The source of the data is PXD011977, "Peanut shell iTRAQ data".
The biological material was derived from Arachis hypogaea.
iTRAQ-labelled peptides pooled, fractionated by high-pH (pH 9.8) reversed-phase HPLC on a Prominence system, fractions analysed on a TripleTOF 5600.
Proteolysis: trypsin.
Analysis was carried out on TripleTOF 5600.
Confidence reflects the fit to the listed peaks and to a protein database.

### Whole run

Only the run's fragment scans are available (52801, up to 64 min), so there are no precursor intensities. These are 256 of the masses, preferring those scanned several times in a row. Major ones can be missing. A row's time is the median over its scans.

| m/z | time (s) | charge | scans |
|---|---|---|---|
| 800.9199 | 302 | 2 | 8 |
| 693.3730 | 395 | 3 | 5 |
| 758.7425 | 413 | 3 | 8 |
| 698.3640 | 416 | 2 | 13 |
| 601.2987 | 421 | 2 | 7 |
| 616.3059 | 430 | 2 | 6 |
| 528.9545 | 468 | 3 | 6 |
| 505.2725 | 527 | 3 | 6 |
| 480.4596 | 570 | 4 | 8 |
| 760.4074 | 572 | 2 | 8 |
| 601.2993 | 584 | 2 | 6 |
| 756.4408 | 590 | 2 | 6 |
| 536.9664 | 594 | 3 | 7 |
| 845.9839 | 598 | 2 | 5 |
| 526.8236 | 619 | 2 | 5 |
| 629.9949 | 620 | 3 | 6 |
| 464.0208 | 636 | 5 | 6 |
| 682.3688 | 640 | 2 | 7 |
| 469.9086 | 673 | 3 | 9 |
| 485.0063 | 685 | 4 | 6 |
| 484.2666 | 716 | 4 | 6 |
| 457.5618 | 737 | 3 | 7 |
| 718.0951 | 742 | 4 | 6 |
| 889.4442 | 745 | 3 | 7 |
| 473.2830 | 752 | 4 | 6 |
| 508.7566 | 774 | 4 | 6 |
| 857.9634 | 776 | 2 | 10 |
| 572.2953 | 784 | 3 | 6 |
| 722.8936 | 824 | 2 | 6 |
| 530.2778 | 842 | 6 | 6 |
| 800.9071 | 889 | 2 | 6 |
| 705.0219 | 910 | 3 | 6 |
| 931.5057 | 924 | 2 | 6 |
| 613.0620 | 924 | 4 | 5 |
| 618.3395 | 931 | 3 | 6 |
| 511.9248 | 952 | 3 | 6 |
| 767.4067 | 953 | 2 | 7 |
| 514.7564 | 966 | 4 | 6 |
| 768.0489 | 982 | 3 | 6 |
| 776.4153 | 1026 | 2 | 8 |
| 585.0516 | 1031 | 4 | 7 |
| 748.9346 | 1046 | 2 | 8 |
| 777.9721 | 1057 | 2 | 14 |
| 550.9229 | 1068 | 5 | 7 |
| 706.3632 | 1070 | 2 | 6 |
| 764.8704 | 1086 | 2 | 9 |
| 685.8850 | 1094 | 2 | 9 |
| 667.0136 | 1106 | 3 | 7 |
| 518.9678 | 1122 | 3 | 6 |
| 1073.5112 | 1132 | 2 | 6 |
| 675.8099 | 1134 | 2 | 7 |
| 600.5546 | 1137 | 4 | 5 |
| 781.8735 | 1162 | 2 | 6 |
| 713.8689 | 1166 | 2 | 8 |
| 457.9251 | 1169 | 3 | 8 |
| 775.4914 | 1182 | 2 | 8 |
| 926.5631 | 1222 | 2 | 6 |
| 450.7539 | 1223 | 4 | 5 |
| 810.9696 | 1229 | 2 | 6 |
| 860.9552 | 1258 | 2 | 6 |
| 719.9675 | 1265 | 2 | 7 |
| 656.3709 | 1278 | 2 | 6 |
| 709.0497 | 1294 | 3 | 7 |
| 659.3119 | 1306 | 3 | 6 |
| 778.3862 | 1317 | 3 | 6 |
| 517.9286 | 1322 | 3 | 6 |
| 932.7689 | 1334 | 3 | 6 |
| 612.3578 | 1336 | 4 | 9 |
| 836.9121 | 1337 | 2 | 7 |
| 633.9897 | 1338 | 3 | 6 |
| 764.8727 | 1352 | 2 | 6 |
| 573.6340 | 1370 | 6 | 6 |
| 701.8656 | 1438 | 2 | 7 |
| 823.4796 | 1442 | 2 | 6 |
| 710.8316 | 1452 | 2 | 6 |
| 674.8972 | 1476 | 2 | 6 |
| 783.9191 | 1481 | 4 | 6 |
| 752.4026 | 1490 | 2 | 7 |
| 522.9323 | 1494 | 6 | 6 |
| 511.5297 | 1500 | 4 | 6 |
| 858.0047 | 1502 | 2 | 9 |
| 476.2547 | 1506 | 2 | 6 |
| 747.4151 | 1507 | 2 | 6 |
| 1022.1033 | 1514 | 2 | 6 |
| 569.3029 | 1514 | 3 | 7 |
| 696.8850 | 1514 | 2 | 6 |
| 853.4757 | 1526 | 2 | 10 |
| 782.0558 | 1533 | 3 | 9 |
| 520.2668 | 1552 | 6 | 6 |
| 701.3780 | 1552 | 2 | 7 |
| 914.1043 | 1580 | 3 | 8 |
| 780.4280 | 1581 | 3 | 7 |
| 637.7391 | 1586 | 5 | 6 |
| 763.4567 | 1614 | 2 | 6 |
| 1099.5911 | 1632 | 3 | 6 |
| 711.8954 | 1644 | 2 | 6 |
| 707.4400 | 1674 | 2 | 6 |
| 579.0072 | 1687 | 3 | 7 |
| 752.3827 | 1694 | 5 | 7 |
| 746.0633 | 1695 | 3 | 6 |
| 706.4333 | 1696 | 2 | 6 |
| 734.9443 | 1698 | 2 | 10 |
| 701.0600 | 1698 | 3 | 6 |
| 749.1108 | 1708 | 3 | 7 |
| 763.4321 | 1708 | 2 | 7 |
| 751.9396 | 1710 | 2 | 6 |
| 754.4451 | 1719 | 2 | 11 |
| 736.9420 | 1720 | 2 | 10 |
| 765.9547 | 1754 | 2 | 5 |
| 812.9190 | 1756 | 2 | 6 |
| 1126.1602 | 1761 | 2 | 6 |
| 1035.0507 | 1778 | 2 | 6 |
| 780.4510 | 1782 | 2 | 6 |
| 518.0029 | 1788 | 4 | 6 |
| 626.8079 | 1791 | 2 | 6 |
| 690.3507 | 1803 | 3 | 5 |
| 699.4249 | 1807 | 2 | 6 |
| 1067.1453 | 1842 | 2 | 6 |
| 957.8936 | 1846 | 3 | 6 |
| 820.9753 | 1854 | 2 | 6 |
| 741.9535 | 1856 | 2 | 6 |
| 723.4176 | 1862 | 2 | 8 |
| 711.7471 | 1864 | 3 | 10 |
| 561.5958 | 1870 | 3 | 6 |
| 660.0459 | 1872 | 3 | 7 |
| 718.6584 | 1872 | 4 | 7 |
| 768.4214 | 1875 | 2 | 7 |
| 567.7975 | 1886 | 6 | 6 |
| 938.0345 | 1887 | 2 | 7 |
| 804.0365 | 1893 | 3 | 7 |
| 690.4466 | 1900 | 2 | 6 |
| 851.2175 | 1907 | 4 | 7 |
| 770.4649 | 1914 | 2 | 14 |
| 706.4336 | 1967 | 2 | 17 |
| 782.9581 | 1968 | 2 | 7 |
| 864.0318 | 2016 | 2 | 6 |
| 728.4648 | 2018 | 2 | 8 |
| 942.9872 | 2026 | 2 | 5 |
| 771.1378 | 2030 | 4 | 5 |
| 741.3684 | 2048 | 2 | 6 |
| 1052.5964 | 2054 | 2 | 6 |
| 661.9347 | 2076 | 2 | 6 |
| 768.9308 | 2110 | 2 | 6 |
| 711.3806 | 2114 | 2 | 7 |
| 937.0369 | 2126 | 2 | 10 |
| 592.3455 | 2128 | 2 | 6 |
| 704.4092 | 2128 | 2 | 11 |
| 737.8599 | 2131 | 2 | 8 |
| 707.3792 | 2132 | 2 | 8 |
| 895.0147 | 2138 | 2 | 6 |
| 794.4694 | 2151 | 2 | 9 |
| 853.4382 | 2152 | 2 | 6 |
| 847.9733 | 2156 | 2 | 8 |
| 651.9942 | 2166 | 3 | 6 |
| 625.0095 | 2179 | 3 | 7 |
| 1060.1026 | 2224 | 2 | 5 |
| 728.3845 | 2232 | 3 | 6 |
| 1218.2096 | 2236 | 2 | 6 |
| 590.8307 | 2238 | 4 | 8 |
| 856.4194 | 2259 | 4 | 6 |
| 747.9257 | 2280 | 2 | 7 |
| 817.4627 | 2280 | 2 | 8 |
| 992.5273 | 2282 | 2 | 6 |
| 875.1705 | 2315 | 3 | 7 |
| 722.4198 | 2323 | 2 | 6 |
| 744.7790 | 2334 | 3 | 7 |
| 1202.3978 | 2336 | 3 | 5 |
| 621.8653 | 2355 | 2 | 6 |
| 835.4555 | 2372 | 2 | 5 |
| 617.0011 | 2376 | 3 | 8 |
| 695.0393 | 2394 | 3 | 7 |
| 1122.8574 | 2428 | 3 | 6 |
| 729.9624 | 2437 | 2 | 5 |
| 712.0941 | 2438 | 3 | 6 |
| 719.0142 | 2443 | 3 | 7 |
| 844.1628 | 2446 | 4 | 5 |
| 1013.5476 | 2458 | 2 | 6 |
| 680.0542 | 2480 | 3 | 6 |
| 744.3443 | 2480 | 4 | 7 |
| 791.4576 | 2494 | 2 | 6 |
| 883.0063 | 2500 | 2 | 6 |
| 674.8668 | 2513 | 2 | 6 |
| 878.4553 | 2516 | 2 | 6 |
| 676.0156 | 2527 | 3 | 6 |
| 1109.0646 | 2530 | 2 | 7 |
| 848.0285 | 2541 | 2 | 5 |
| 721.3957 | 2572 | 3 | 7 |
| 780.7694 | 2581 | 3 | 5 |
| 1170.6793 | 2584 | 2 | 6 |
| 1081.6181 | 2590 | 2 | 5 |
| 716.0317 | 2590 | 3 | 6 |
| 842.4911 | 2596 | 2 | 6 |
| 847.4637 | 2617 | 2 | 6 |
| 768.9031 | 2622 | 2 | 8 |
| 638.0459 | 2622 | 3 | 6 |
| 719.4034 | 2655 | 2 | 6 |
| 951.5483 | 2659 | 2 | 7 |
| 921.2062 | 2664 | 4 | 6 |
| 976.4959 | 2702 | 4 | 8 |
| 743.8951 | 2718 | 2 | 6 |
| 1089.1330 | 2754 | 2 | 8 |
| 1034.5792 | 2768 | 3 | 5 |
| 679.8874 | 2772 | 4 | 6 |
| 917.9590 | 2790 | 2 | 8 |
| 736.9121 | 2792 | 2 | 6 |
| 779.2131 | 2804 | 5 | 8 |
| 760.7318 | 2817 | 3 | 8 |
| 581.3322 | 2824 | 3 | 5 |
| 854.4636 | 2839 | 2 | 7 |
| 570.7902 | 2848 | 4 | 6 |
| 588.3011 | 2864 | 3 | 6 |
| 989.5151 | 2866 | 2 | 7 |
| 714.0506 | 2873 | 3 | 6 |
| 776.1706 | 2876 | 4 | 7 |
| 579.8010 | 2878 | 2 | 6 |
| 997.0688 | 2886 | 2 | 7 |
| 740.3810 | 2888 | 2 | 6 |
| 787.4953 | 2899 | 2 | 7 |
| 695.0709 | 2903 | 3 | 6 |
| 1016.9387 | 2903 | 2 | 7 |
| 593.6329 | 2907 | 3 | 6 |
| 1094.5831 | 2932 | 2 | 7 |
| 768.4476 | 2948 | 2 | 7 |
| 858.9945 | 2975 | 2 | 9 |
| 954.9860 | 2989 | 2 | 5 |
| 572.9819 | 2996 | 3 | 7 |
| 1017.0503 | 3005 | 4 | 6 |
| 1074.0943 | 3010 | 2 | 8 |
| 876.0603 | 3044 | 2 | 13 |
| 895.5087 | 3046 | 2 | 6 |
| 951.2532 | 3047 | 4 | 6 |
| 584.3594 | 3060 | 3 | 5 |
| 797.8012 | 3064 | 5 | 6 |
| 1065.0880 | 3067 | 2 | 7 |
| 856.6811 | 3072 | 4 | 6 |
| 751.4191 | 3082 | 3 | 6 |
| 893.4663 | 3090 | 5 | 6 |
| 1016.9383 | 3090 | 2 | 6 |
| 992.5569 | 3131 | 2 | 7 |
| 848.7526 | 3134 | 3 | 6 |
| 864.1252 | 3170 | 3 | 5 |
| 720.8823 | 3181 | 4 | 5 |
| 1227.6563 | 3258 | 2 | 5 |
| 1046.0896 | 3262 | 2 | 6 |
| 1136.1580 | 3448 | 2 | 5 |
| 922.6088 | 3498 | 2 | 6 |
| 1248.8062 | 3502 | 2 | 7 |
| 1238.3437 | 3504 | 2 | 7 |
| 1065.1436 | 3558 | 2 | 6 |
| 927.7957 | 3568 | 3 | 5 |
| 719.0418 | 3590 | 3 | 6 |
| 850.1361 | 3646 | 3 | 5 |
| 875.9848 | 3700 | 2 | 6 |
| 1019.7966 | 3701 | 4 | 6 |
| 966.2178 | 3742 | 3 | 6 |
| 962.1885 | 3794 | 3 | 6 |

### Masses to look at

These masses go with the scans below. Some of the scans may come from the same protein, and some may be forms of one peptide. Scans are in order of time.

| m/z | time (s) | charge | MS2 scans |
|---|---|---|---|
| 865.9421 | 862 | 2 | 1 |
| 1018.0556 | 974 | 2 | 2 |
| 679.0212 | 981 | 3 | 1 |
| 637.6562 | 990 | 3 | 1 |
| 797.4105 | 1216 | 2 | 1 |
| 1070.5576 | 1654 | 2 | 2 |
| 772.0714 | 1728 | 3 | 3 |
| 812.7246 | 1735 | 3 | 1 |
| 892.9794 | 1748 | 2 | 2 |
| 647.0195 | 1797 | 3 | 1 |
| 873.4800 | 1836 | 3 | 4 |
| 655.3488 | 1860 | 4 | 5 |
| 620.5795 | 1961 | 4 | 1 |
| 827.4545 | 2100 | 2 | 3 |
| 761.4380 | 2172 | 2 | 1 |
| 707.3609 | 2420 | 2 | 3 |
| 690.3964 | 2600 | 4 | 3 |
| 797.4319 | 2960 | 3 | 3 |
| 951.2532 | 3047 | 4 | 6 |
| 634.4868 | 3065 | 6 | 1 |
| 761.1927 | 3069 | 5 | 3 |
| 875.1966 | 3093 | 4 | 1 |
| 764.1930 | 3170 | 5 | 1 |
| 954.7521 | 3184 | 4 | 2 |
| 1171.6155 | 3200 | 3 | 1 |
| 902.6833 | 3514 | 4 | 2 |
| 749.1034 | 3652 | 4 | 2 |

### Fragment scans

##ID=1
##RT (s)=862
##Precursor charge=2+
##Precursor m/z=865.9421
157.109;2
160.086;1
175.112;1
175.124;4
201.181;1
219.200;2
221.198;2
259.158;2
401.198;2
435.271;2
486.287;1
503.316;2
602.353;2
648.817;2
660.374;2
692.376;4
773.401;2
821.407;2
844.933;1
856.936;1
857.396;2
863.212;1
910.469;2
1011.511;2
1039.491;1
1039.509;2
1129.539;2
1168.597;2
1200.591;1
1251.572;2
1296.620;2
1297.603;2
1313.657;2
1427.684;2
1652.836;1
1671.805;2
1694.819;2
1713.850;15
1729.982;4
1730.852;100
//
First choice: RFNLAGNHEQEFLR
Reliability: 99%
From: Cupin type-1 domain-containing protein (Ahy_A06g027766, A0A445CPR7)
Peaks accounted for: 157.109 y1-H2O, 401.198 b3-NH3, 435.271 y3, 602.353 b5, 648.817 b11²⁺, 692.376 y5, 773.401 b7, 821.407 y6, 856.936 precursor-H2O²⁺, 910.469 b8, 1011.511 a9, 1039.509 b9, 1129.539 y9, 1200.591 y10, 1296.620 b11, 1313.657 y11, 1427.684 y12

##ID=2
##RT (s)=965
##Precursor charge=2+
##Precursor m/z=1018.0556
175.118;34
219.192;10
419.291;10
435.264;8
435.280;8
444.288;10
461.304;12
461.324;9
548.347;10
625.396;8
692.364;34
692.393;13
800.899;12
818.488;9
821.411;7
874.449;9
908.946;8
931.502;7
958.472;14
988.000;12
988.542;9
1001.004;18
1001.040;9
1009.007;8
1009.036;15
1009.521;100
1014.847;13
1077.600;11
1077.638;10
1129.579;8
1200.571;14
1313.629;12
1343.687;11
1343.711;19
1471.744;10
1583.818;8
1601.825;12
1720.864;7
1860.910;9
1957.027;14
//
Relative to scan 1, the neutral mass is about 304.23 Da heavier. Shared peaks include scan 1's y3, y5, y6 and y10. Shifted by that mass: that scan's b9 to 1343.711.
First choice: (itraq8)-RFNLAGNHEQEFLR
Reliability: 99%
From: Cupin type-1 domain-containing protein (Ahy_A06g027766, A0A445CPR7)
Peaks accounted for: 175.118 y1, 435.264 y3, 692.364 y5, 800.899 b11²⁺, 818.488 b4-NH3, 821.411 y6, 874.449 b12²⁺, 958.472 y7, 1009.036 precursor-H2O²⁺, 1009.521 precursor-NH3²⁺, 1077.600 b7, 1200.571 y10, 1343.711 b9, 1471.744 b10, 1583.818 b11-NH3

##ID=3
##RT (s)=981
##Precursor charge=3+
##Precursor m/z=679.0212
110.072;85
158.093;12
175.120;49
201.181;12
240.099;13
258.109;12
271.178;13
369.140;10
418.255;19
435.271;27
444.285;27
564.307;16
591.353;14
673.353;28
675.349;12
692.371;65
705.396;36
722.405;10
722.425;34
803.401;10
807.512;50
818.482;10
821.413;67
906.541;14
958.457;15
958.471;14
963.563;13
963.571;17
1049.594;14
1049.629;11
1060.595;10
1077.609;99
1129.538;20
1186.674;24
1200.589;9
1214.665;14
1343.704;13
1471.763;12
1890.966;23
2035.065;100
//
The same neutral mass as scan 2, at another charge and at about the same time. The peaks in common include scan 2's b9, b10, y1, y3, y5, y6, y7 and y10.
First choice: (itraq8)-RFNLAGNHEQEFLR
Reliability: 99%
From: Cupin type-1 domain-containing protein (Ahy_A06g027766, A0A445CPR7)
Peaks accounted for: 110.072 immonium H, 158.093 y1-NH3, 175.120 y1, 240.099 int(EQ-H2O), 258.109 int(EQ), 271.178 y2-NH3, 418.255 b4²⁺, 435.271 y3, 564.307 y4, 591.353 b2-NH3, 673.353 precursor-NH3³⁺, 675.349 y5-NH3, 692.371 y5, 705.396 b3-NH3, 722.425 b3, 803.401 y6-H2O, 818.482 b4-NH3, 821.413 y6, 906.541 b5, 958.471 y7, 963.571 b6, 1060.595 b7-NH3, 1077.609 b7, 1129.538 y9, 1186.674 a8, 1200.589 y10, 1214.665 b8, 1343.704 b9, 1471.763 b10, 2035.065 precursor

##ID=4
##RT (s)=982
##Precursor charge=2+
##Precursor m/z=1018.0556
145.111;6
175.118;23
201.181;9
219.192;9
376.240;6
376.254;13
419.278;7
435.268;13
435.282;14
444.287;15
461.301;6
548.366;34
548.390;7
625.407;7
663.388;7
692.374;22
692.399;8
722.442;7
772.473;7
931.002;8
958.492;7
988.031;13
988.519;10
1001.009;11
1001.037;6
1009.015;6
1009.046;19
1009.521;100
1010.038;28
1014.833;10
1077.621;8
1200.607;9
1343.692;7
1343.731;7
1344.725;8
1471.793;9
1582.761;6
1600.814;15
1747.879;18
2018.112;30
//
Same precursor as scan 2 and at about the same time. Recurring here: that scan's b7, b9, y1, y3, y5 and y7.
First choice: (itraq8)-RFNLAGNHEQEFLR
Reliability: 90%
From: Cupin type-1 domain-containing protein (Ahy_A06g027766, A0A445CPR7)
Peaks accounted for: 175.118 y1, 435.268 y3, 692.374 y5, 722.442 b3, 931.002 b13²⁺, 958.492 y7, 1009.046 precursor-H2O²⁺, 1009.521 precursor-NH3²⁺, 1077.621 b7, 1343.731 b9, 1344.725 b9 M+1, 1471.793 b10, 1600.814 b11, 1747.879 b12

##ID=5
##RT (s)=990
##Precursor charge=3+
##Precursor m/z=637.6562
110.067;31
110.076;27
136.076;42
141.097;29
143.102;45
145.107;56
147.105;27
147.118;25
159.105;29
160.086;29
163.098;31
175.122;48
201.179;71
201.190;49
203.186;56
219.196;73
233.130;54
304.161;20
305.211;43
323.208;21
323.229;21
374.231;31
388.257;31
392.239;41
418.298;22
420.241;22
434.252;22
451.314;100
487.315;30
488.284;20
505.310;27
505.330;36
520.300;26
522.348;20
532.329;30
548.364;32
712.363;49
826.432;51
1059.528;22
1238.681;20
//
First choice: (itraq8)-SLPYSPYSPQSQPR
Reliability: 90%
From: Cupin type-1 domain-containing protein (Ahy_A06g027766, A0A445CPR7)
Peaks accounted for: 136.076 immonium Y, 175.122 y1, 305.211 cleaved tag, 392.239 b1, 487.315 b2-H2O, 505.330 b2, 712.363 y6, 1059.528 y9

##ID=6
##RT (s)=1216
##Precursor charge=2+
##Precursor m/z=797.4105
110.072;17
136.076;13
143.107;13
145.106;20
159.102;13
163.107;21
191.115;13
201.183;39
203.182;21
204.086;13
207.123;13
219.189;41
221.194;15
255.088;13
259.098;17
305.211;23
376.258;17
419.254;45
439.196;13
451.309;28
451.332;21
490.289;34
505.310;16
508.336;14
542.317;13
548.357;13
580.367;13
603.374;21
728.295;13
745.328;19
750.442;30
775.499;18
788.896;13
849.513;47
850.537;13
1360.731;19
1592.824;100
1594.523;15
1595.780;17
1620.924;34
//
First choice: (itraq8)-NALFVPHYNTN
Reliability: 99%
From: Cupin type-1 domain-containing protein (Ahy_A06g027766, A0A445CPR7)
Peaks accounted for: 110.072 immonium H, 136.076 immonium Y, 305.211 cleaved tag, 419.254 b1, 490.289 b2, 542.317 b7²⁺, 603.374 b3, 728.295 y6-NH3, 745.328 y6, 750.442 b4, 788.896 precursor-NH3²⁺, 849.513 b5, 1360.731 b9

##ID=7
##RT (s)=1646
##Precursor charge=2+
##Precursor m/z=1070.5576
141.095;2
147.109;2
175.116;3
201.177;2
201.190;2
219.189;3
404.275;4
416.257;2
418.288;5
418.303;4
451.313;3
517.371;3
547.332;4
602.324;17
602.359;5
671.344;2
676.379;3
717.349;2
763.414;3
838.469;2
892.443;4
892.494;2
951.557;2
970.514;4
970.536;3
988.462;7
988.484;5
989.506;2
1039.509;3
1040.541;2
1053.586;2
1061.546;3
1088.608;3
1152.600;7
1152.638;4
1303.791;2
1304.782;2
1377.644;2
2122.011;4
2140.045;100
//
First choice: (itraq8)-IEESEFLPSSN(deam)GELQR
Reliability: 90%
From: MHD1 domain-containing protein (Ahy_B08g089972, A0A444XZA6)
Peaks accounted for: 175.116 y1, 416.257 y3, 418.303 b1, 547.332 b2, 602.324 y5, 676.379 b3, 717.349 y6, 763.414 b4, 892.443 b5, 988.462 y9, 1039.509 b6, 1061.546 precursor-H2O²⁺, 1152.600 b7, 1377.644 y12, 2140.045 precursor

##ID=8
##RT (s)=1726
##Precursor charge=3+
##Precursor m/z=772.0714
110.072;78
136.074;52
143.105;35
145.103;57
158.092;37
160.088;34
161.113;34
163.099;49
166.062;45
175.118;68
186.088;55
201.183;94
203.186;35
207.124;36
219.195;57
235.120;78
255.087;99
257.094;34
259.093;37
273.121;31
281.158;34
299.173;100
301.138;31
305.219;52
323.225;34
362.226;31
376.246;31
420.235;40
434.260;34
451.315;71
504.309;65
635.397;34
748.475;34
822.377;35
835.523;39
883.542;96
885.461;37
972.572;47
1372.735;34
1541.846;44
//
First choice: NALFVPHYNTNAHSIIYALR
Reliability: 90%
From: Cupin type-1 domain-containing protein (Ahy_A06g027766, A0A445CPR7)
Peaks accounted for: 110.072 immonium H, 136.074 immonium Y, 158.092 a2, 175.118 y1, 186.088 b2, 281.158 b3-H2O, 299.173 b3, 635.397 y5, 748.475 y6, 885.461 y15²⁺, 972.572 y8, 1372.735 y12

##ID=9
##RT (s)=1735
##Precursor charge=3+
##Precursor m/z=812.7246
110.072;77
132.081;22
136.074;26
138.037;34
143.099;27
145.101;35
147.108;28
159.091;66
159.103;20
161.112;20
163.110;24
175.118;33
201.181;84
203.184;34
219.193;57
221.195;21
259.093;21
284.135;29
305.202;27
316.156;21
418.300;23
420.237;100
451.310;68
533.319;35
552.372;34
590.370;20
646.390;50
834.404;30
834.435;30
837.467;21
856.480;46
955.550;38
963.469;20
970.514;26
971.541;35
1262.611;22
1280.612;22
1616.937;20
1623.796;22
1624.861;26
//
First choice: (itraq8)-DLWDETSEWNSDTTK(itraq8) at M+1
Reliability: 70%
Alternative assignments: (itraq8)-DLWDETSEWN(deam)SDTTK(itraq8) (30%)
Deamidation and a 13C precursor both add about 1 Da.
From: O-fucosyltransferase family protein (Ahy_B07g086834, A0A444YAL0)
Fragments explained for the first candidate: 159.091 immonium W, 420.237 b1, 451.310 y1, 533.319 b2, 552.372 y2, 834.435 b4, 837.467 y5-H2O, 963.469 b5, 1280.612 b8

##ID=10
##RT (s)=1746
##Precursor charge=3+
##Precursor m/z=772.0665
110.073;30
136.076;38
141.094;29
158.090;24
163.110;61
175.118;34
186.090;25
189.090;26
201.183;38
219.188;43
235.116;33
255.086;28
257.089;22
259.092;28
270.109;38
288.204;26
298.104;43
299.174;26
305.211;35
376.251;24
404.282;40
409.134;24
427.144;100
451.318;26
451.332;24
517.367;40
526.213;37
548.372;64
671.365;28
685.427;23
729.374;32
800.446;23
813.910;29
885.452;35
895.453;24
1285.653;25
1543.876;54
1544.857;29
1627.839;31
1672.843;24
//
The same precursor as scan 8 and at about the same time. The peaks in common include that scan's b2, b3, y1 and y15²⁺.
First choice: NALFVPHYNTNAHSIIYALR
Reliability: 50%
Alternative assignments: (itraq8)-VSC(cam)NGGDDNIISK(itraq8)GNR (15%)
Another sequence also explains some of the peaks.
From: Cupin type-1 domain-containing protein (Ahy_A06g027766, A0A445CPR7), if the peptide is right
Fragments explained for the first candidate: 110.073 immonium H, 136.076 immonium Y, 158.090 a2, 175.118 y1, 186.090 b2, 288.204 y2, 299.174 b3, 885.452 y15²⁺, 1672.843 y14

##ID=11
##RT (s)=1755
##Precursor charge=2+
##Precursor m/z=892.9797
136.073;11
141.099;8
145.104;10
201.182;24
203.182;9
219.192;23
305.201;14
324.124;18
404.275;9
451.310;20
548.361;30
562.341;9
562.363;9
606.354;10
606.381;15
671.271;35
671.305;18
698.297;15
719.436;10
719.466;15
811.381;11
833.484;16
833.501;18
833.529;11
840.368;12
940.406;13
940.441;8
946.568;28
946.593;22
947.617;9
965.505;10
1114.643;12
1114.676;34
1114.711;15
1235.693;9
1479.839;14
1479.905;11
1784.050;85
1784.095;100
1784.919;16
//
First choice: (itraq8)-TTVINLPAPSYTM(ox)G
Reliability: 90%
From: NADP-dependent glyceraldehyde-3-phosphate dehydrogenase (Ahy_B06g085678, A0A444YVA2)
Peaks accounted for: 324.124 y3, 606.381 b3, 671.271 y6, 719.466 b4, 833.501 b5, 946.593 b6, 1114.676 b8

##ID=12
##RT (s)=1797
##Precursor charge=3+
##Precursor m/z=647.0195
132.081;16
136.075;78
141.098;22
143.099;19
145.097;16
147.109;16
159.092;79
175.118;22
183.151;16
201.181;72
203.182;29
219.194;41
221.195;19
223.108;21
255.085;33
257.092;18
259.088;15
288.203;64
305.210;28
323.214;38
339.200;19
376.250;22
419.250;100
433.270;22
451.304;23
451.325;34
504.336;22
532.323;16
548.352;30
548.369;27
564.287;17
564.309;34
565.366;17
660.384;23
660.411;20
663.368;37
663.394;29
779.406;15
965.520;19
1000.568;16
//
First choice: (itraq8)-AGMVPLQMELGGK(itraq8)
Reliability: 90%
From: NADP-dependent glyceraldehyde-3-phosphate dehydrogenase (Ahy_B06g085678, A0A444YVA2)
Peaks accounted for: 305.210 cleaved tag, 376.250 b1, 433.270 b2, 451.325 y1, 564.309 b3, 565.366 y3, 663.368 b4

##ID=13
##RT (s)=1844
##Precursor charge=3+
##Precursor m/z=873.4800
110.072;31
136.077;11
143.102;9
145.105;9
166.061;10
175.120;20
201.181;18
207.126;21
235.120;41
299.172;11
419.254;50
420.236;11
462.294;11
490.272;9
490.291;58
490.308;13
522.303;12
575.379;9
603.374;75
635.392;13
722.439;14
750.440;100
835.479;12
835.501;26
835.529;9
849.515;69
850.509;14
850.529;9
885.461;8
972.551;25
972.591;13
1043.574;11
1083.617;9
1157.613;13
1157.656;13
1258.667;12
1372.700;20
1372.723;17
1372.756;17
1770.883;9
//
Against scan 8, the neutral mass is about 304.23 Da heavier. The peaks in common include scan 8's y1, y5, y8, y12 and y15²⁺.
First choice: (itraq8)-NALFVPHYNTNAHSIIYALR
Reliability: 99%
From: Cupin type-1 domain-containing protein (Ahy_A06g027766, A0A445CPR7)
Peaks accounted for: 110.072 immonium H, 136.077 immonium Y, 175.120 y1, 207.126 int(PH-CO), 235.120 int(PH), 419.254 b1, 462.294 a2, 490.291 b2, 522.303 y4, 575.379 a3, 603.374 b3, 635.392 y5, 750.440 b4, 835.501 y7, 849.515 b5, 885.461 y15²⁺, 972.551 y8, 1083.617 b7, 1157.613 b18-NH3²⁺, 1157.656 y10, 1258.667 y11, 1372.723 y12

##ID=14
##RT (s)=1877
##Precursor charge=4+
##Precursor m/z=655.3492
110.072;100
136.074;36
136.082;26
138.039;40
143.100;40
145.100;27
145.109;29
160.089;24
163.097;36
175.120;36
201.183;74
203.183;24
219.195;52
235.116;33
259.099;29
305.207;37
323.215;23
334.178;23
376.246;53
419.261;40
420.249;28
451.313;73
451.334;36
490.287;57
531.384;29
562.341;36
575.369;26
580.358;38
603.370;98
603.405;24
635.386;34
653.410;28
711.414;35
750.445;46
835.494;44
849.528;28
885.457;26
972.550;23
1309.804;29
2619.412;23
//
Same neutral mass as scan 13, at another charge. Shared peaks include scan 13's b3, b4, b5, y1, y5, y7, y8 and y15²⁺.
First choice: (itraq8)-NALFVPHYNTNAHSIIYALR
Reliability: 90%
From: Cupin type-1 domain-containing protein (Ahy_A06g027766, A0A445CPR7)
Peaks accounted for: 110.072 immonium H, 136.074 immonium Y, 175.120 y1, 419.261 b1, 490.287 b2, 603.370 b3, 635.386 y5, 750.445 b4, 835.494 y7, 849.528 b5, 885.457 y15²⁺, 972.550 y8

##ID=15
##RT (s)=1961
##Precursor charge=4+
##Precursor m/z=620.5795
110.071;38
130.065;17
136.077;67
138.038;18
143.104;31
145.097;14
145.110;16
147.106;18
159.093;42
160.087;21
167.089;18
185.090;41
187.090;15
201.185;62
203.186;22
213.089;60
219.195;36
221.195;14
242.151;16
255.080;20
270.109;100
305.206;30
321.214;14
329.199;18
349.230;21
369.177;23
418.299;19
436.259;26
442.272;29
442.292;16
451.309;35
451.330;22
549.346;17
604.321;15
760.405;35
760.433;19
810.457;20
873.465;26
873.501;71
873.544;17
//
First choice: unassigned

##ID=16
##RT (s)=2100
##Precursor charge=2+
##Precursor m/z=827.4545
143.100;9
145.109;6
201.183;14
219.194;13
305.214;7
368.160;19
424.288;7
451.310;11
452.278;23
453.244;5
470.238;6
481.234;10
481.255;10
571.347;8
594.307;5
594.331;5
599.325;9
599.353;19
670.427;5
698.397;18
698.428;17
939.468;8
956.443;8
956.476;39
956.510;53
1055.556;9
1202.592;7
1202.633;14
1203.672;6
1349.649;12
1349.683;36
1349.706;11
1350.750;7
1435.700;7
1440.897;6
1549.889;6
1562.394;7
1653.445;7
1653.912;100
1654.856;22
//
First choice: (itraq8)-FFVPPFQQSPR
Reliability: 90%
From: a variant or close relative of Cupin type-1 domain-containing protein (Ahy_A06g027766, A0A445CPR7)
Peaks accounted for: 305.214 cleaved tag, 424.288 a1, 452.278 b1, 470.238 y4-NH3, 571.347 a2, 599.353 b2, 670.427 a3, 698.428 b3, 939.468 y8-NH3, 956.510 y8, 1055.556 y9, 1202.633 y10, 1653.912 precursor

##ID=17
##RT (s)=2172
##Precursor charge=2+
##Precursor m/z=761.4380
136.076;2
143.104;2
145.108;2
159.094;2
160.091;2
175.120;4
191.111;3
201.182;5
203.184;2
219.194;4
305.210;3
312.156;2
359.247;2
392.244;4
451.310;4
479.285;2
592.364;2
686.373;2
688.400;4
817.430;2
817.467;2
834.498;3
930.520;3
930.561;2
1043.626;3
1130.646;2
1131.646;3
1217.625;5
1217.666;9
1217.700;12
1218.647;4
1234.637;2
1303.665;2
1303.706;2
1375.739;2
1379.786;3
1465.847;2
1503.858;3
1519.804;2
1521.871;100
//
First choice: (itraq8)-SSLLELSEAIR
Reliability: 90%
From: MHD1 domain-containing protein (Ahy_B08g089972, A0A444XZA6)
Peaks accounted for: 175.120 y1, 359.247 y3, 392.244 b1, 479.285 b2, 592.364 b3, 688.400 y6, 817.430 y7, 834.498 b5, 930.520 y8, 1043.626 y9, 1130.646 y10

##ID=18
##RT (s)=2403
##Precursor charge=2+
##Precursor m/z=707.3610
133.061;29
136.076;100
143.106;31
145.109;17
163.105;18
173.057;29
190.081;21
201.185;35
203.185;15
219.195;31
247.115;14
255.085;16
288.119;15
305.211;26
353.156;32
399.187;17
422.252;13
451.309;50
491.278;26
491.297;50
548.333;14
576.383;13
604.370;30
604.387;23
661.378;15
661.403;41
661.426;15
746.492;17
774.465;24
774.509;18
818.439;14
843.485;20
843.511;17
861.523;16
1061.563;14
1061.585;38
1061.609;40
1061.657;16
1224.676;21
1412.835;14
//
First choice: (itraq8)-WLGLSAEYGN
Reliability: 99%
From: Cupin type-1 domain-containing protein (Ahy_A06g027766, A0A445CPR7)
Peaks accounted for: 133.061 y1, 136.076 immonium Y, 173.057 y2-NH3, 190.081 y2, 288.119 int(SAE), 305.211 cleaved tag, 491.297 b1, 576.383 a2, 604.370 b2, 661.403 b3, 843.511 b5-H2O, 861.523 b5, 1061.585 b7, 1224.676 b8

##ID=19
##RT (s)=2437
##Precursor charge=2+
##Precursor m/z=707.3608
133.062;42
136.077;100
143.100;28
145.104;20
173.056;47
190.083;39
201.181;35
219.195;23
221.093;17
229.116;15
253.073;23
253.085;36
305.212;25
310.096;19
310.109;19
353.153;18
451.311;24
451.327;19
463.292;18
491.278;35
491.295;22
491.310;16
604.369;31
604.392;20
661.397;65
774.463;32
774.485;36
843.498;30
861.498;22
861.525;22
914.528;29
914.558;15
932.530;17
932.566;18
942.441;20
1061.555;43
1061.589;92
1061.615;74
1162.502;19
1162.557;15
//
The same precursor as scan 18. Shared peaks include that scan's b1, b2, b3, b5, b7, y1 and y2.
First choice: (itraq8)-WLGLSAEYGN
Reliability: 99%
From: Cupin type-1 domain-containing protein (Ahy_A06g027766, A0A445CPR7)
Peaks accounted for: 133.062 y1, 136.077 immonium Y, 173.056 y2-NH3, 190.083 y2, 221.093 int(YG), 305.212 cleaved tag, 353.153 y3, 463.292 a1, 491.295 b1, 604.369 b2, 661.397 b3, 774.485 b4, 843.498 b5-H2O, 861.525 b5, 914.528 b6-H2O, 932.566 b6, 1061.589 b7

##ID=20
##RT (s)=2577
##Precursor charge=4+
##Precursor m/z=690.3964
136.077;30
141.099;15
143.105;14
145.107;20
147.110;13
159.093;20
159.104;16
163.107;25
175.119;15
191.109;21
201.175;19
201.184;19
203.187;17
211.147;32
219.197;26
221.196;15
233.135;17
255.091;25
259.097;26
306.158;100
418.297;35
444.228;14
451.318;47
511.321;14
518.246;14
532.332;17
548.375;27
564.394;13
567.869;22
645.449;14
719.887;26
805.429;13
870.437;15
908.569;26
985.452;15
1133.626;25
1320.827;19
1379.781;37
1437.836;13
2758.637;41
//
First choice: (itraq8)-K(itraq8)GNLIWPLLLDNVRPDMR
Reliability: 90%
From: NADP-dependent glyceraldehyde-3-phosphate dehydrogenase (Ahy_B06g085678, A0A444YVA2)
Peaks accounted for: 159.093 immonium W, 175.119 y1, 306.158 y2, 444.228 y7²⁺, 518.246 y4, 567.869 b5²⁺, 719.887 y12²⁺, 870.437 y7-NH3, 908.569 b3, 985.452 y8-NH3, 1320.827 b6

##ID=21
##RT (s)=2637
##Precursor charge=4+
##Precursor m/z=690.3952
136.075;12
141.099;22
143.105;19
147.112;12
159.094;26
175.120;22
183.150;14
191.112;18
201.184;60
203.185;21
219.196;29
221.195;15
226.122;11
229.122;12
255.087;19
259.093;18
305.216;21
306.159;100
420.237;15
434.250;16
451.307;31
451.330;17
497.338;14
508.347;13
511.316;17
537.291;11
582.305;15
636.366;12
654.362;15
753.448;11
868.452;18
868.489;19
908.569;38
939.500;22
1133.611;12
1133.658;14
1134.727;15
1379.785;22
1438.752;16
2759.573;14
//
Same precursor as scan 20. The peaks in common include scan 20's b3, y1 and y2.
First choice: (itraq8)-K(itraq8)GNLIWPLLLDNVRPDMR
Reliability: 60%
From: NADP-dependent glyceraldehyde-3-phosphate dehydrogenase (Ahy_B06g085678, A0A444YVA2), if the peptide is right
Peaks accounted for: 159.094 immonium W, 175.120 y1, 306.159 y2, 908.569 b3, 1134.727 b5

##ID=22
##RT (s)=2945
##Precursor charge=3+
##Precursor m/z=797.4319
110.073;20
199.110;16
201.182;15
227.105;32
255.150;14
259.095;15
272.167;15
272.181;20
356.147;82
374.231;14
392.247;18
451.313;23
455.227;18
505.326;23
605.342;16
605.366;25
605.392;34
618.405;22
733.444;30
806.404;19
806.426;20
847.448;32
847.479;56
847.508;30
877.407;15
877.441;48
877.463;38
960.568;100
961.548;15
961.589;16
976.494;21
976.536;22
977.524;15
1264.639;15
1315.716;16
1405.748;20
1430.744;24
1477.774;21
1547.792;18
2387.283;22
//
First choice: (itraq8)-SIIDNLPEEVVANSYGLPR
Reliability: 99%
From: Cupin type-1 domain-containing protein (Ahy_A06g027766, A0A445CPR7)
Peaks accounted for: 255.150 y2-NH3, 272.167 y2, 356.147 int(PEE), 392.247 b1, 505.326 b2, 605.342 y5, 618.405 b3, 733.444 b4, 806.426 y7, 847.479 b5, 877.463 y8, 960.568 b6, 976.536 y9, 1315.716 b9, 1430.744 y13

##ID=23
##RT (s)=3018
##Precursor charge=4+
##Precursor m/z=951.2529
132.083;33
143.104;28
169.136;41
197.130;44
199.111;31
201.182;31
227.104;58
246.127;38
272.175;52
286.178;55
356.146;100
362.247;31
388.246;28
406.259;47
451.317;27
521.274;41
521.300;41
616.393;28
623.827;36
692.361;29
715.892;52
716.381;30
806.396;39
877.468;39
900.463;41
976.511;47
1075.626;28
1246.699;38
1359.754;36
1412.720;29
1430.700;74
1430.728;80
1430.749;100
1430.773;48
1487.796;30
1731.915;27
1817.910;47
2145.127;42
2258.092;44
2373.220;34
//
First choice: (itraq8)-TDSRPSIANLAGENSVIDNLPEEVVANSYGLPR
Reliability: 90%
From: a variant or close relative of Cupin type-1 domain-containing protein (Ahy_A06g027766, A0A445CPR7)
Peaks accounted for: 272.175 y2, 406.259 b1, 521.274 b2, 623.827 b9²⁺, 692.361 y6, 715.892 b11²⁺, 806.396 y7, 877.468 y8, 900.463 b15-H2O²⁺, 976.511 y9, 1359.754 b10, 1412.720 y13-H2O, 1430.728 y13, 1430.773 b11, 1487.796 b12, 1817.910 b15, 2145.127 b18

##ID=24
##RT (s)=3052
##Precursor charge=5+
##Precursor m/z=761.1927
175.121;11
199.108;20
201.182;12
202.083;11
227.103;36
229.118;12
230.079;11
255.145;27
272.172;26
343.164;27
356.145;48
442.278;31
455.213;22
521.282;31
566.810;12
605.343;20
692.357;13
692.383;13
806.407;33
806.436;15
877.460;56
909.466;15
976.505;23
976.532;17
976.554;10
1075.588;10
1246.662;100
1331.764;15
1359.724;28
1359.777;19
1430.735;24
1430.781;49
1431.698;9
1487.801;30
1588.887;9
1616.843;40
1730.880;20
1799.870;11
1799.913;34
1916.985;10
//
Same neutral mass as scan 23, at another charge. Recurring here: that scan's b10, b11, b12, y2, y7, y8, y9 and y13.
First choice: (itraq8)-TDSRPSIANLAGENSVIDNLPEEVVANSYGLPR
Reliability: 99%
From: a variant or close relative of Cupin type-1 domain-containing protein (Ahy_A06g027766, A0A445CPR7)
Peaks accounted for: 175.121 y1, 199.108 int(PE-CO), 202.083 int(NS), 227.103 int(PE), 229.118 int(ID), 230.079 int(DN), 255.145 y2-NH3, 272.172 y2, 356.145 int(PEE), 442.278 y4, 455.213 int(PEEV), 521.282 b2, 566.810 b8²⁺, 605.343 y5, 692.383 y6, 806.407 y7, 877.460 y8, 909.466 b15²⁺, 976.532 y9, 1075.588 y10, 1246.662 b9, 1331.764 a10, 1359.777 b10, 1430.735 y13, 1430.781 b11, 1487.801 b12, 1616.843 b13, 1730.880 b14, 1799.913 b15-H2O, 1916.985 b16

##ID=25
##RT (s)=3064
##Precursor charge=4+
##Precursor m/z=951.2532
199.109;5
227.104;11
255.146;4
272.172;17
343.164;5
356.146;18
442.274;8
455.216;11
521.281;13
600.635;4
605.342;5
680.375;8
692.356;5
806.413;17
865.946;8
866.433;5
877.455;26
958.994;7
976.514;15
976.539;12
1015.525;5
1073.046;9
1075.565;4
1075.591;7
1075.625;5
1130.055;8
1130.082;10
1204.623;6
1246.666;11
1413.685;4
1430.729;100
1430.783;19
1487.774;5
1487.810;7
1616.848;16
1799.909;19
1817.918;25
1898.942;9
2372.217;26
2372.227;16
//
The same precursor as scan 23. The peaks in common include that scan's b11, b12, b15, y2, y7, y8, y9 and y13.
First choice: (itraq8)-TDSRPSIANLAGENSVIDNLPEEVVANSYGLPR
Reliability: 99%
From: a variant or close relative of Cupin type-1 domain-containing protein (Ahy_A06g027766, A0A445CPR7)
Peaks accounted for: 199.109 int(PE-CO), 227.104 int(PE), 255.146 y2-NH3, 272.172 y2, 356.146 int(PEE), 442.274 y4, 521.281 b2, 605.342 y5, 680.375 b10²⁺, 806.413 y7, 865.946 b14²⁺, 877.455 y8, 958.994 b16²⁺, 976.514 y9, 1015.525 b17²⁺, 1073.046 b18²⁺, 1075.591 y10, 1130.082 b19²⁺, 1204.623 y11, 1246.666 b9, 1413.685 y13-NH3, 1430.729 y13, 1430.783 b11, 1487.810 b12, 1616.848 b13, 1799.909 b15-H2O, 1817.918 b15, 2372.227 b20

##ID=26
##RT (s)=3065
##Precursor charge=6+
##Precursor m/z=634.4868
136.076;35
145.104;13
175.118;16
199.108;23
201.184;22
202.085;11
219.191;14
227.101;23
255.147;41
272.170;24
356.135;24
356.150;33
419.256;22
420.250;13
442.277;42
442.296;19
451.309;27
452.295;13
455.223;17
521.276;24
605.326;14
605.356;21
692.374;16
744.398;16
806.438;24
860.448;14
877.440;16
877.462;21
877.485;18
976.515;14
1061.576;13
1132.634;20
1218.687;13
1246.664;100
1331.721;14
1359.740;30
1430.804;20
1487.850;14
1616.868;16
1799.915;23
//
The same neutral mass as scan 24, at another charge and at about the same time. Shared peaks include scan 24's b11, b13, y1, y2, y4, y6, y8 and y9.
First choice: (itraq8)-TDSRPSIANLAGENSVIDNLPEEVVANSYGLPR
Reliability: 90%
From: a variant or close relative of Cupin type-1 domain-containing protein (Ahy_A06g027766, A0A445CPR7)
Peaks accounted for: 136.076 immonium Y, 175.118 y1, 199.108 int(PE-CO), 227.101 int(PE), 255.147 y2-NH3, 272.170 y2, 442.277 y4, 692.374 y6, 744.398 b12²⁺, 877.462 y8, 976.515 y9, 1061.576 b7, 1132.634 b8, 1246.664 b9, 1359.740 b10, 1430.804 b11, 1616.868 b13, 1799.915 b15-H2O

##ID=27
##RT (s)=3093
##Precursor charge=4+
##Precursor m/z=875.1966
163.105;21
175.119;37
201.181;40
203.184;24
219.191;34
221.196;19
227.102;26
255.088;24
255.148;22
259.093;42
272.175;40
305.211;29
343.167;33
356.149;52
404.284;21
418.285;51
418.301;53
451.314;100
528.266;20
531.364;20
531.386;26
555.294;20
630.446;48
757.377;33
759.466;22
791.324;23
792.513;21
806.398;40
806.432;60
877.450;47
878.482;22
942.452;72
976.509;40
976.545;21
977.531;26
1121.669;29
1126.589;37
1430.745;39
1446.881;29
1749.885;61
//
Relative to scan 26, the neutral mass is about 304.12 Da lighter. Shared peaks include that scan's y1, y2, y8 and y9.
First choice: TDSRPSIANLAGENSVIDNLPEEVVANSYGLPR
Reliability: 90%
From: a variant or close relative of Cupin type-1 domain-containing protein (Ahy_A06g027766, A0A445CPR7)
Peaks accounted for: 175.119 y1, 255.148 y2-NH3, 272.175 y2, 757.377 b7, 877.450 y8, 942.452 b9, 976.509 y9, 1126.589 b11, 1430.745 y13

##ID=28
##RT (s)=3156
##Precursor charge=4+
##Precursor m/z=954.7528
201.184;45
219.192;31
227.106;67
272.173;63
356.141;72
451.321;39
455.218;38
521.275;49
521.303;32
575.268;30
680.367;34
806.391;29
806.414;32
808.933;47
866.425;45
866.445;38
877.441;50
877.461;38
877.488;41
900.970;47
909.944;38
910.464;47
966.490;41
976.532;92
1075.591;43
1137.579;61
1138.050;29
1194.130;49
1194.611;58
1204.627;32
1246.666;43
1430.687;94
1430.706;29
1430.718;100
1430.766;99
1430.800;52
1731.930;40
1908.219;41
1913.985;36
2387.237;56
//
Against scan 22, the neutral mass is about 1425.71 Da heavier. Recurring here: scan 22's y2, y7, y8, y9 and y13.
First choice: (itraq8)-TDSRPSIANLAGENSIIDNLPEEVVANSYGLPR
Reliability: 90%
From: Cupin type-1 domain-containing protein (Ahy_A06g027766, A0A445CPR7)
Peaks accounted for: 272.173 y2, 455.218 int(PEEV), 680.367 b10²⁺, 806.414 y7, 808.933 b13²⁺, 877.461 y8, 900.970 b15-NH3²⁺, 976.532 y9, 1075.591 y10, 1137.579 y32³⁺, 1204.627 y11, 1246.666 b9, 1430.718 y13, 1430.800 b11, 1913.985 b16-NH3

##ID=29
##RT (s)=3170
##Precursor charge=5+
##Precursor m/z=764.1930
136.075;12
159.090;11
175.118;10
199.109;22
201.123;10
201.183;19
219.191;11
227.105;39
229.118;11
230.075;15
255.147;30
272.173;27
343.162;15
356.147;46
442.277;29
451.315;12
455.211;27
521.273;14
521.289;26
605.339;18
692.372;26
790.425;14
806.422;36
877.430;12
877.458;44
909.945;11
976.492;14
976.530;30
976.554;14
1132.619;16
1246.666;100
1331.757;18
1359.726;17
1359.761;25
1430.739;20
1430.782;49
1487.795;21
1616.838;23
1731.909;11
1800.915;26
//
Compared with scan 28, the neutral mass is about 0.95 Da heavier. Shared peaks include that scan's b9, b11, y2, y7, y8, y9 and y13.
First choice: (itraq8)-TDSRPSIANLAGEN(deam)SIIDNLPEEVVANSYGLPR
Reliability: 65%
Alternative assignments: (itraq8)-TDSRPSIANLAGENSIIDNLPEEVVANSYGLPR at M+1 (20%); (itraq8)-TDSRPSIANLAGENSIIDN(deam)LPEEVVANSYGLPR (10%)
From: Cupin type-1 domain-containing protein (Ahy_A06g027766, A0A445CPR7)
Fragments explained for the first candidate: 136.075 immonium Y, 175.118 y1, 199.109 int(PE-CO), 201.123 int(SI), 227.105 int(PE), 229.118 int(ID), 255.147 y2-NH3, 272.173 y2, 343.162 int(IDN), 356.147 int(PEE), 442.277 y4, 455.211 int(PEEV), 521.289 b2, 605.339 y5, 692.372 y6, 806.422 y7, 877.458 y8, 909.945 b15²⁺, 976.530 y9, 1132.619 b8, 1246.666 b9, 1331.757 a10, 1359.761 b10, 1430.739 y13, 1430.782 b11, 1487.795 b12, 1616.838 b13, 1731.909 b14, 1800.915 b15-H2O

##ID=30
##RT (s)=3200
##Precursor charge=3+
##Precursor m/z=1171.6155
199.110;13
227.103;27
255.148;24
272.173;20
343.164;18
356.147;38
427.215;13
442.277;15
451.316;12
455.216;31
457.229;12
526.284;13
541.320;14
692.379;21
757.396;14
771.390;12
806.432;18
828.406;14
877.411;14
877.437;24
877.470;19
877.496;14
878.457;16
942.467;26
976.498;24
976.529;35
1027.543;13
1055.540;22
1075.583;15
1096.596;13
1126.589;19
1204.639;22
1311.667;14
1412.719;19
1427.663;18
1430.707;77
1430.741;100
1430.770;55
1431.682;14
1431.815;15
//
Compared with scan 28, the neutral mass is about 303.16 Da lighter. Recurring here: that scan's y2, y9, y10, y11 and y13.
First choice: (itraq8)-RPSIANLAGENSIIDNLPEEVVANSYGLPR
Reliability: 90%
From: Cupin type-1 domain-containing protein (Ahy_A06g027766, A0A445CPR7)
Peaks accounted for: 255.148 y2-NH3, 272.173 y2, 343.164 int(IDN), 356.147 int(PEE), 442.277 y4, 455.216 int(PEEV), 457.229 int(EEVV), 692.379 y6, 877.437 y8, 976.529 y9, 1075.583 y10, 1204.639 y11, 1412.719 y13-H2O, 1430.741 y13

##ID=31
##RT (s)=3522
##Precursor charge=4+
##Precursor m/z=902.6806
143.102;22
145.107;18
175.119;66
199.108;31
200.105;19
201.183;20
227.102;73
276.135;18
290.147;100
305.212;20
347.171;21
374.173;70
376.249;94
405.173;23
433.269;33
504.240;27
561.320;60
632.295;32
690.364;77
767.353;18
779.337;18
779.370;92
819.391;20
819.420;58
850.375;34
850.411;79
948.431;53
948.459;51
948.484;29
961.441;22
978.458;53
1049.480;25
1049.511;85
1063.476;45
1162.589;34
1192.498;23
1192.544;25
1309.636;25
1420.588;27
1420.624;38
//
First choice: (itraq8)-AGQEEEN(deam)EGGNIFSGFTPEFLAQAFQVDDR
Reliability: 90%
Alternative assignments: (itraq8)-AGQEEENEGGN(deam)IFSGFTPEFLAQAFQVDDR (5%)
The doubt is over which residue is modified.
From: Cupin type-1 domain-containing protein (Ahy_A06g027766, A0A445CPR7)
Fragments explained for the first candidate: 175.119 y1, 199.108 int(TP), 200.105 int(AQ), 227.102 int(PE), 276.135 int(FQ), 290.147 y2, 305.212 cleaved tag, 347.171 int(QAF), 374.173 int(PEF), 376.249 b1, 405.173 y3, 433.269 b2, 504.240 y4, 561.320 b3, 632.295 y5, 690.364 b4, 779.370 y6, 819.420 b5, 850.411 y7, 948.459 b6, 961.441 y8-NH3, 978.458 y8, 1049.511 y9, 1063.476 b7, 1162.589 y10, 1192.544 b8, 1309.636 y11, 1420.624 b11

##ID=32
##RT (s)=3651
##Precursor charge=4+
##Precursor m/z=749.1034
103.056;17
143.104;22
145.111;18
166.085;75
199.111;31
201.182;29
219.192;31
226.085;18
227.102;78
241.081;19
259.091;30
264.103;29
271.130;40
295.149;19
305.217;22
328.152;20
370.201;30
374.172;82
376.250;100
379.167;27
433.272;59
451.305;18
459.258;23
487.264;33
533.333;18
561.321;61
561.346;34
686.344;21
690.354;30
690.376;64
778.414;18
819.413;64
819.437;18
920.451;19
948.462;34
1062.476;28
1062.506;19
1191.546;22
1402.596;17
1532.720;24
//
Against scan 31, this peptide measures about 614.31 Da lighter. Shared peaks include scan 31's b1, b2, b3, b4, b5 and b6.
First choice: (itraq8)-AGQEEENEGGNIFSGFTPEFLAQAF
Reliability: 90%
From: Cupin type-1 domain-containing protein (Ahy_A06g027766, A0A445CPR7)
Peaks accounted for: 166.085 y1, 227.102 int(PE), 241.081 int(EE-H2O), 259.091 int(EE), 328.152 int(TPE), 374.172 int(PEF), 376.250 b1, 433.272 b2, 533.333 a3, 561.321 b3, 690.376 b4, 819.413 b5, 948.462 b6, 1062.506 b7, 1191.546 b8, 1402.596 b11-NH3, 1532.720 b12

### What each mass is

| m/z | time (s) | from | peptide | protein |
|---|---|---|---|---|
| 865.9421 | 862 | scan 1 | RFNLAGNHEQEFLR | Cupin type-1 domain-containing protein (A0A445CPR7) |
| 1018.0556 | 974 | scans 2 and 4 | (itraq8)-RFNLAGNHEQEFLR | Cupin type-1 domain-containing protein (A0A445CPR7) |
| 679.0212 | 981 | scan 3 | (itraq8)-RFNLAGNHEQEFLR | Cupin type-1 domain-containing protein (A0A445CPR7) |
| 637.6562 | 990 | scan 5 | (itraq8)-SLPYSPYSPQSQPR | Cupin type-1 domain-containing protein (A0A445CPR7) |
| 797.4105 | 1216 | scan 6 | (itraq8)-NALFVPHYNTN | Cupin type-1 domain-containing protein (A0A445CPR7) |
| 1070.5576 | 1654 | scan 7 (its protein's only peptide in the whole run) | (itraq8)-IEESEFLPSSN(deam)GELQR | MHD1 domain-containing protein (A0A444XZA6) (rests on one peptide) |
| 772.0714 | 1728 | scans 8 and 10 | NALFVPHYNTNAHSIIYALR | Cupin type-1 domain-containing protein (A0A445CPR7) |
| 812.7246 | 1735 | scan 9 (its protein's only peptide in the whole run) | (itraq8)-DLWDETSEWNSDTTK(itraq8) at M+1 (uncertain) | O-fucosyltransferase family protein (A0A444YAL0) (rests on one peptide) |
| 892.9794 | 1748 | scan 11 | (itraq8)-TTVINLPAPSYTM(ox)G | NADP-dependent glyceraldehyde-3-phosphate dehydrogenase (A0A444YVA2) |
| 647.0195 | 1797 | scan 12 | (itraq8)-AGMVPLQMELGGK(itraq8) | NADP-dependent glyceraldehyde-3-phosphate dehydrogenase (A0A444YVA2) |
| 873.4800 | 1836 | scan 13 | (itraq8)-NALFVPHYNTNAHSIIYALR | Cupin type-1 domain-containing protein (A0A445CPR7) |
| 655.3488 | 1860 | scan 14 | (itraq8)-NALFVPHYNTNAHSIIYALR | Cupin type-1 domain-containing protein (A0A445CPR7) |
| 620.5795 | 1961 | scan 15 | unknown | - |
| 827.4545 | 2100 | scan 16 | (itraq8)-FFVPPFQQSPR | a variant or close relative of Cupin type-1 domain-containing protein (A0A445CPR7) |
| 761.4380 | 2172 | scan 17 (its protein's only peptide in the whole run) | (itraq8)-SSLLELSEAIR | MHD1 domain-containing protein (A0A444XZA6) (rests on one peptide) |
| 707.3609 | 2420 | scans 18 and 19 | (itraq8)-WLGLSAEYGN | Cupin type-1 domain-containing protein (A0A445CPR7) |
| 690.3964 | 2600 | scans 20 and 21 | (itraq8)-K(itraq8)GNLIWPLLLDNVRPDMR | NADP-dependent glyceraldehyde-3-phosphate dehydrogenase (A0A444YVA2) |
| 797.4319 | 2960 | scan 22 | (itraq8)-SIIDNLPEEVVANSYGLPR | Cupin type-1 domain-containing protein (A0A445CPR7) |
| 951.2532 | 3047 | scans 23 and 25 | (itraq8)-TDSRPSIANLAGENSVIDNLPEEVVANSYGLPR | a variant or close relative of Cupin type-1 domain-containing protein (A0A445CPR7) |
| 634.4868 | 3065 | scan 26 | (itraq8)-TDSRPSIANLAGENSVIDNLPEEVVANSYGLPR | a variant or close relative of Cupin type-1 domain-containing protein (A0A445CPR7) |
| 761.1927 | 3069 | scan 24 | (itraq8)-TDSRPSIANLAGENSVIDNLPEEVVANSYGLPR | a variant or close relative of Cupin type-1 domain-containing protein (A0A445CPR7) |
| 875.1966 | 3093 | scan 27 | TDSRPSIANLAGENSVIDNLPEEVVANSYGLPR | a variant or close relative of Cupin type-1 domain-containing protein (A0A445CPR7) |
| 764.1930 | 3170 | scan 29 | (itraq8)-TDSRPSIANLAGEN(deam)SIIDNLPEEVVANSYGLPR (modification uncertain) | Cupin type-1 domain-containing protein (A0A445CPR7) |
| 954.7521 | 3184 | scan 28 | (itraq8)-TDSRPSIANLAGENSIIDNLPEEVVANSYGLPR | Cupin type-1 domain-containing protein (A0A445CPR7) |
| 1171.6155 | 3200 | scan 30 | (itraq8)-RPSIANLAGENSIIDNLPEEVVANSYGLPR | Cupin type-1 domain-containing protein (A0A445CPR7) |
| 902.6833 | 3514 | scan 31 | (itraq8)-AGQEEEN(deam)EGGNIFSGFTPEFLAQAFQVDDR (site uncertain) | Cupin type-1 domain-containing protein (A0A445CPR7) |
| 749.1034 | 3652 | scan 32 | (itraq8)-AGQEEENEGGNIFSGFTPEFLAQAF | Cupin type-1 domain-containing protein (A0A445CPR7) |

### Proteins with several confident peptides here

- Scans 1, 2, 3, 4, 5, 6, 8, 13, 14, 16, 18, 19, 22, 23, 24, 25, 26, 27, 28, 29, 30, 31 and 32: 12 peptides of Cupin type-1 domain-containing protein (Ahy_A06g027766, A0A445CPR7) or of its close relatives. Scan 10 may belong here too.
- Scans 7 and 17: 2 peptides of MHD1 domain-containing protein (Ahy_B08g089972, A0A444XZA6). These scans cover residues 62-72 and 356-371 of its 1103 residues.
- Scans 11, 12 and 20: 3 peptides of NADP-dependent glyceraldehyde-3-phosphate dehydrogenase (Ahy_B06g085678, A0A444YVA2). These scans cover residues 256-268, 369-386 and 483-496 of its 496 residues. Scan 21 may belong here too.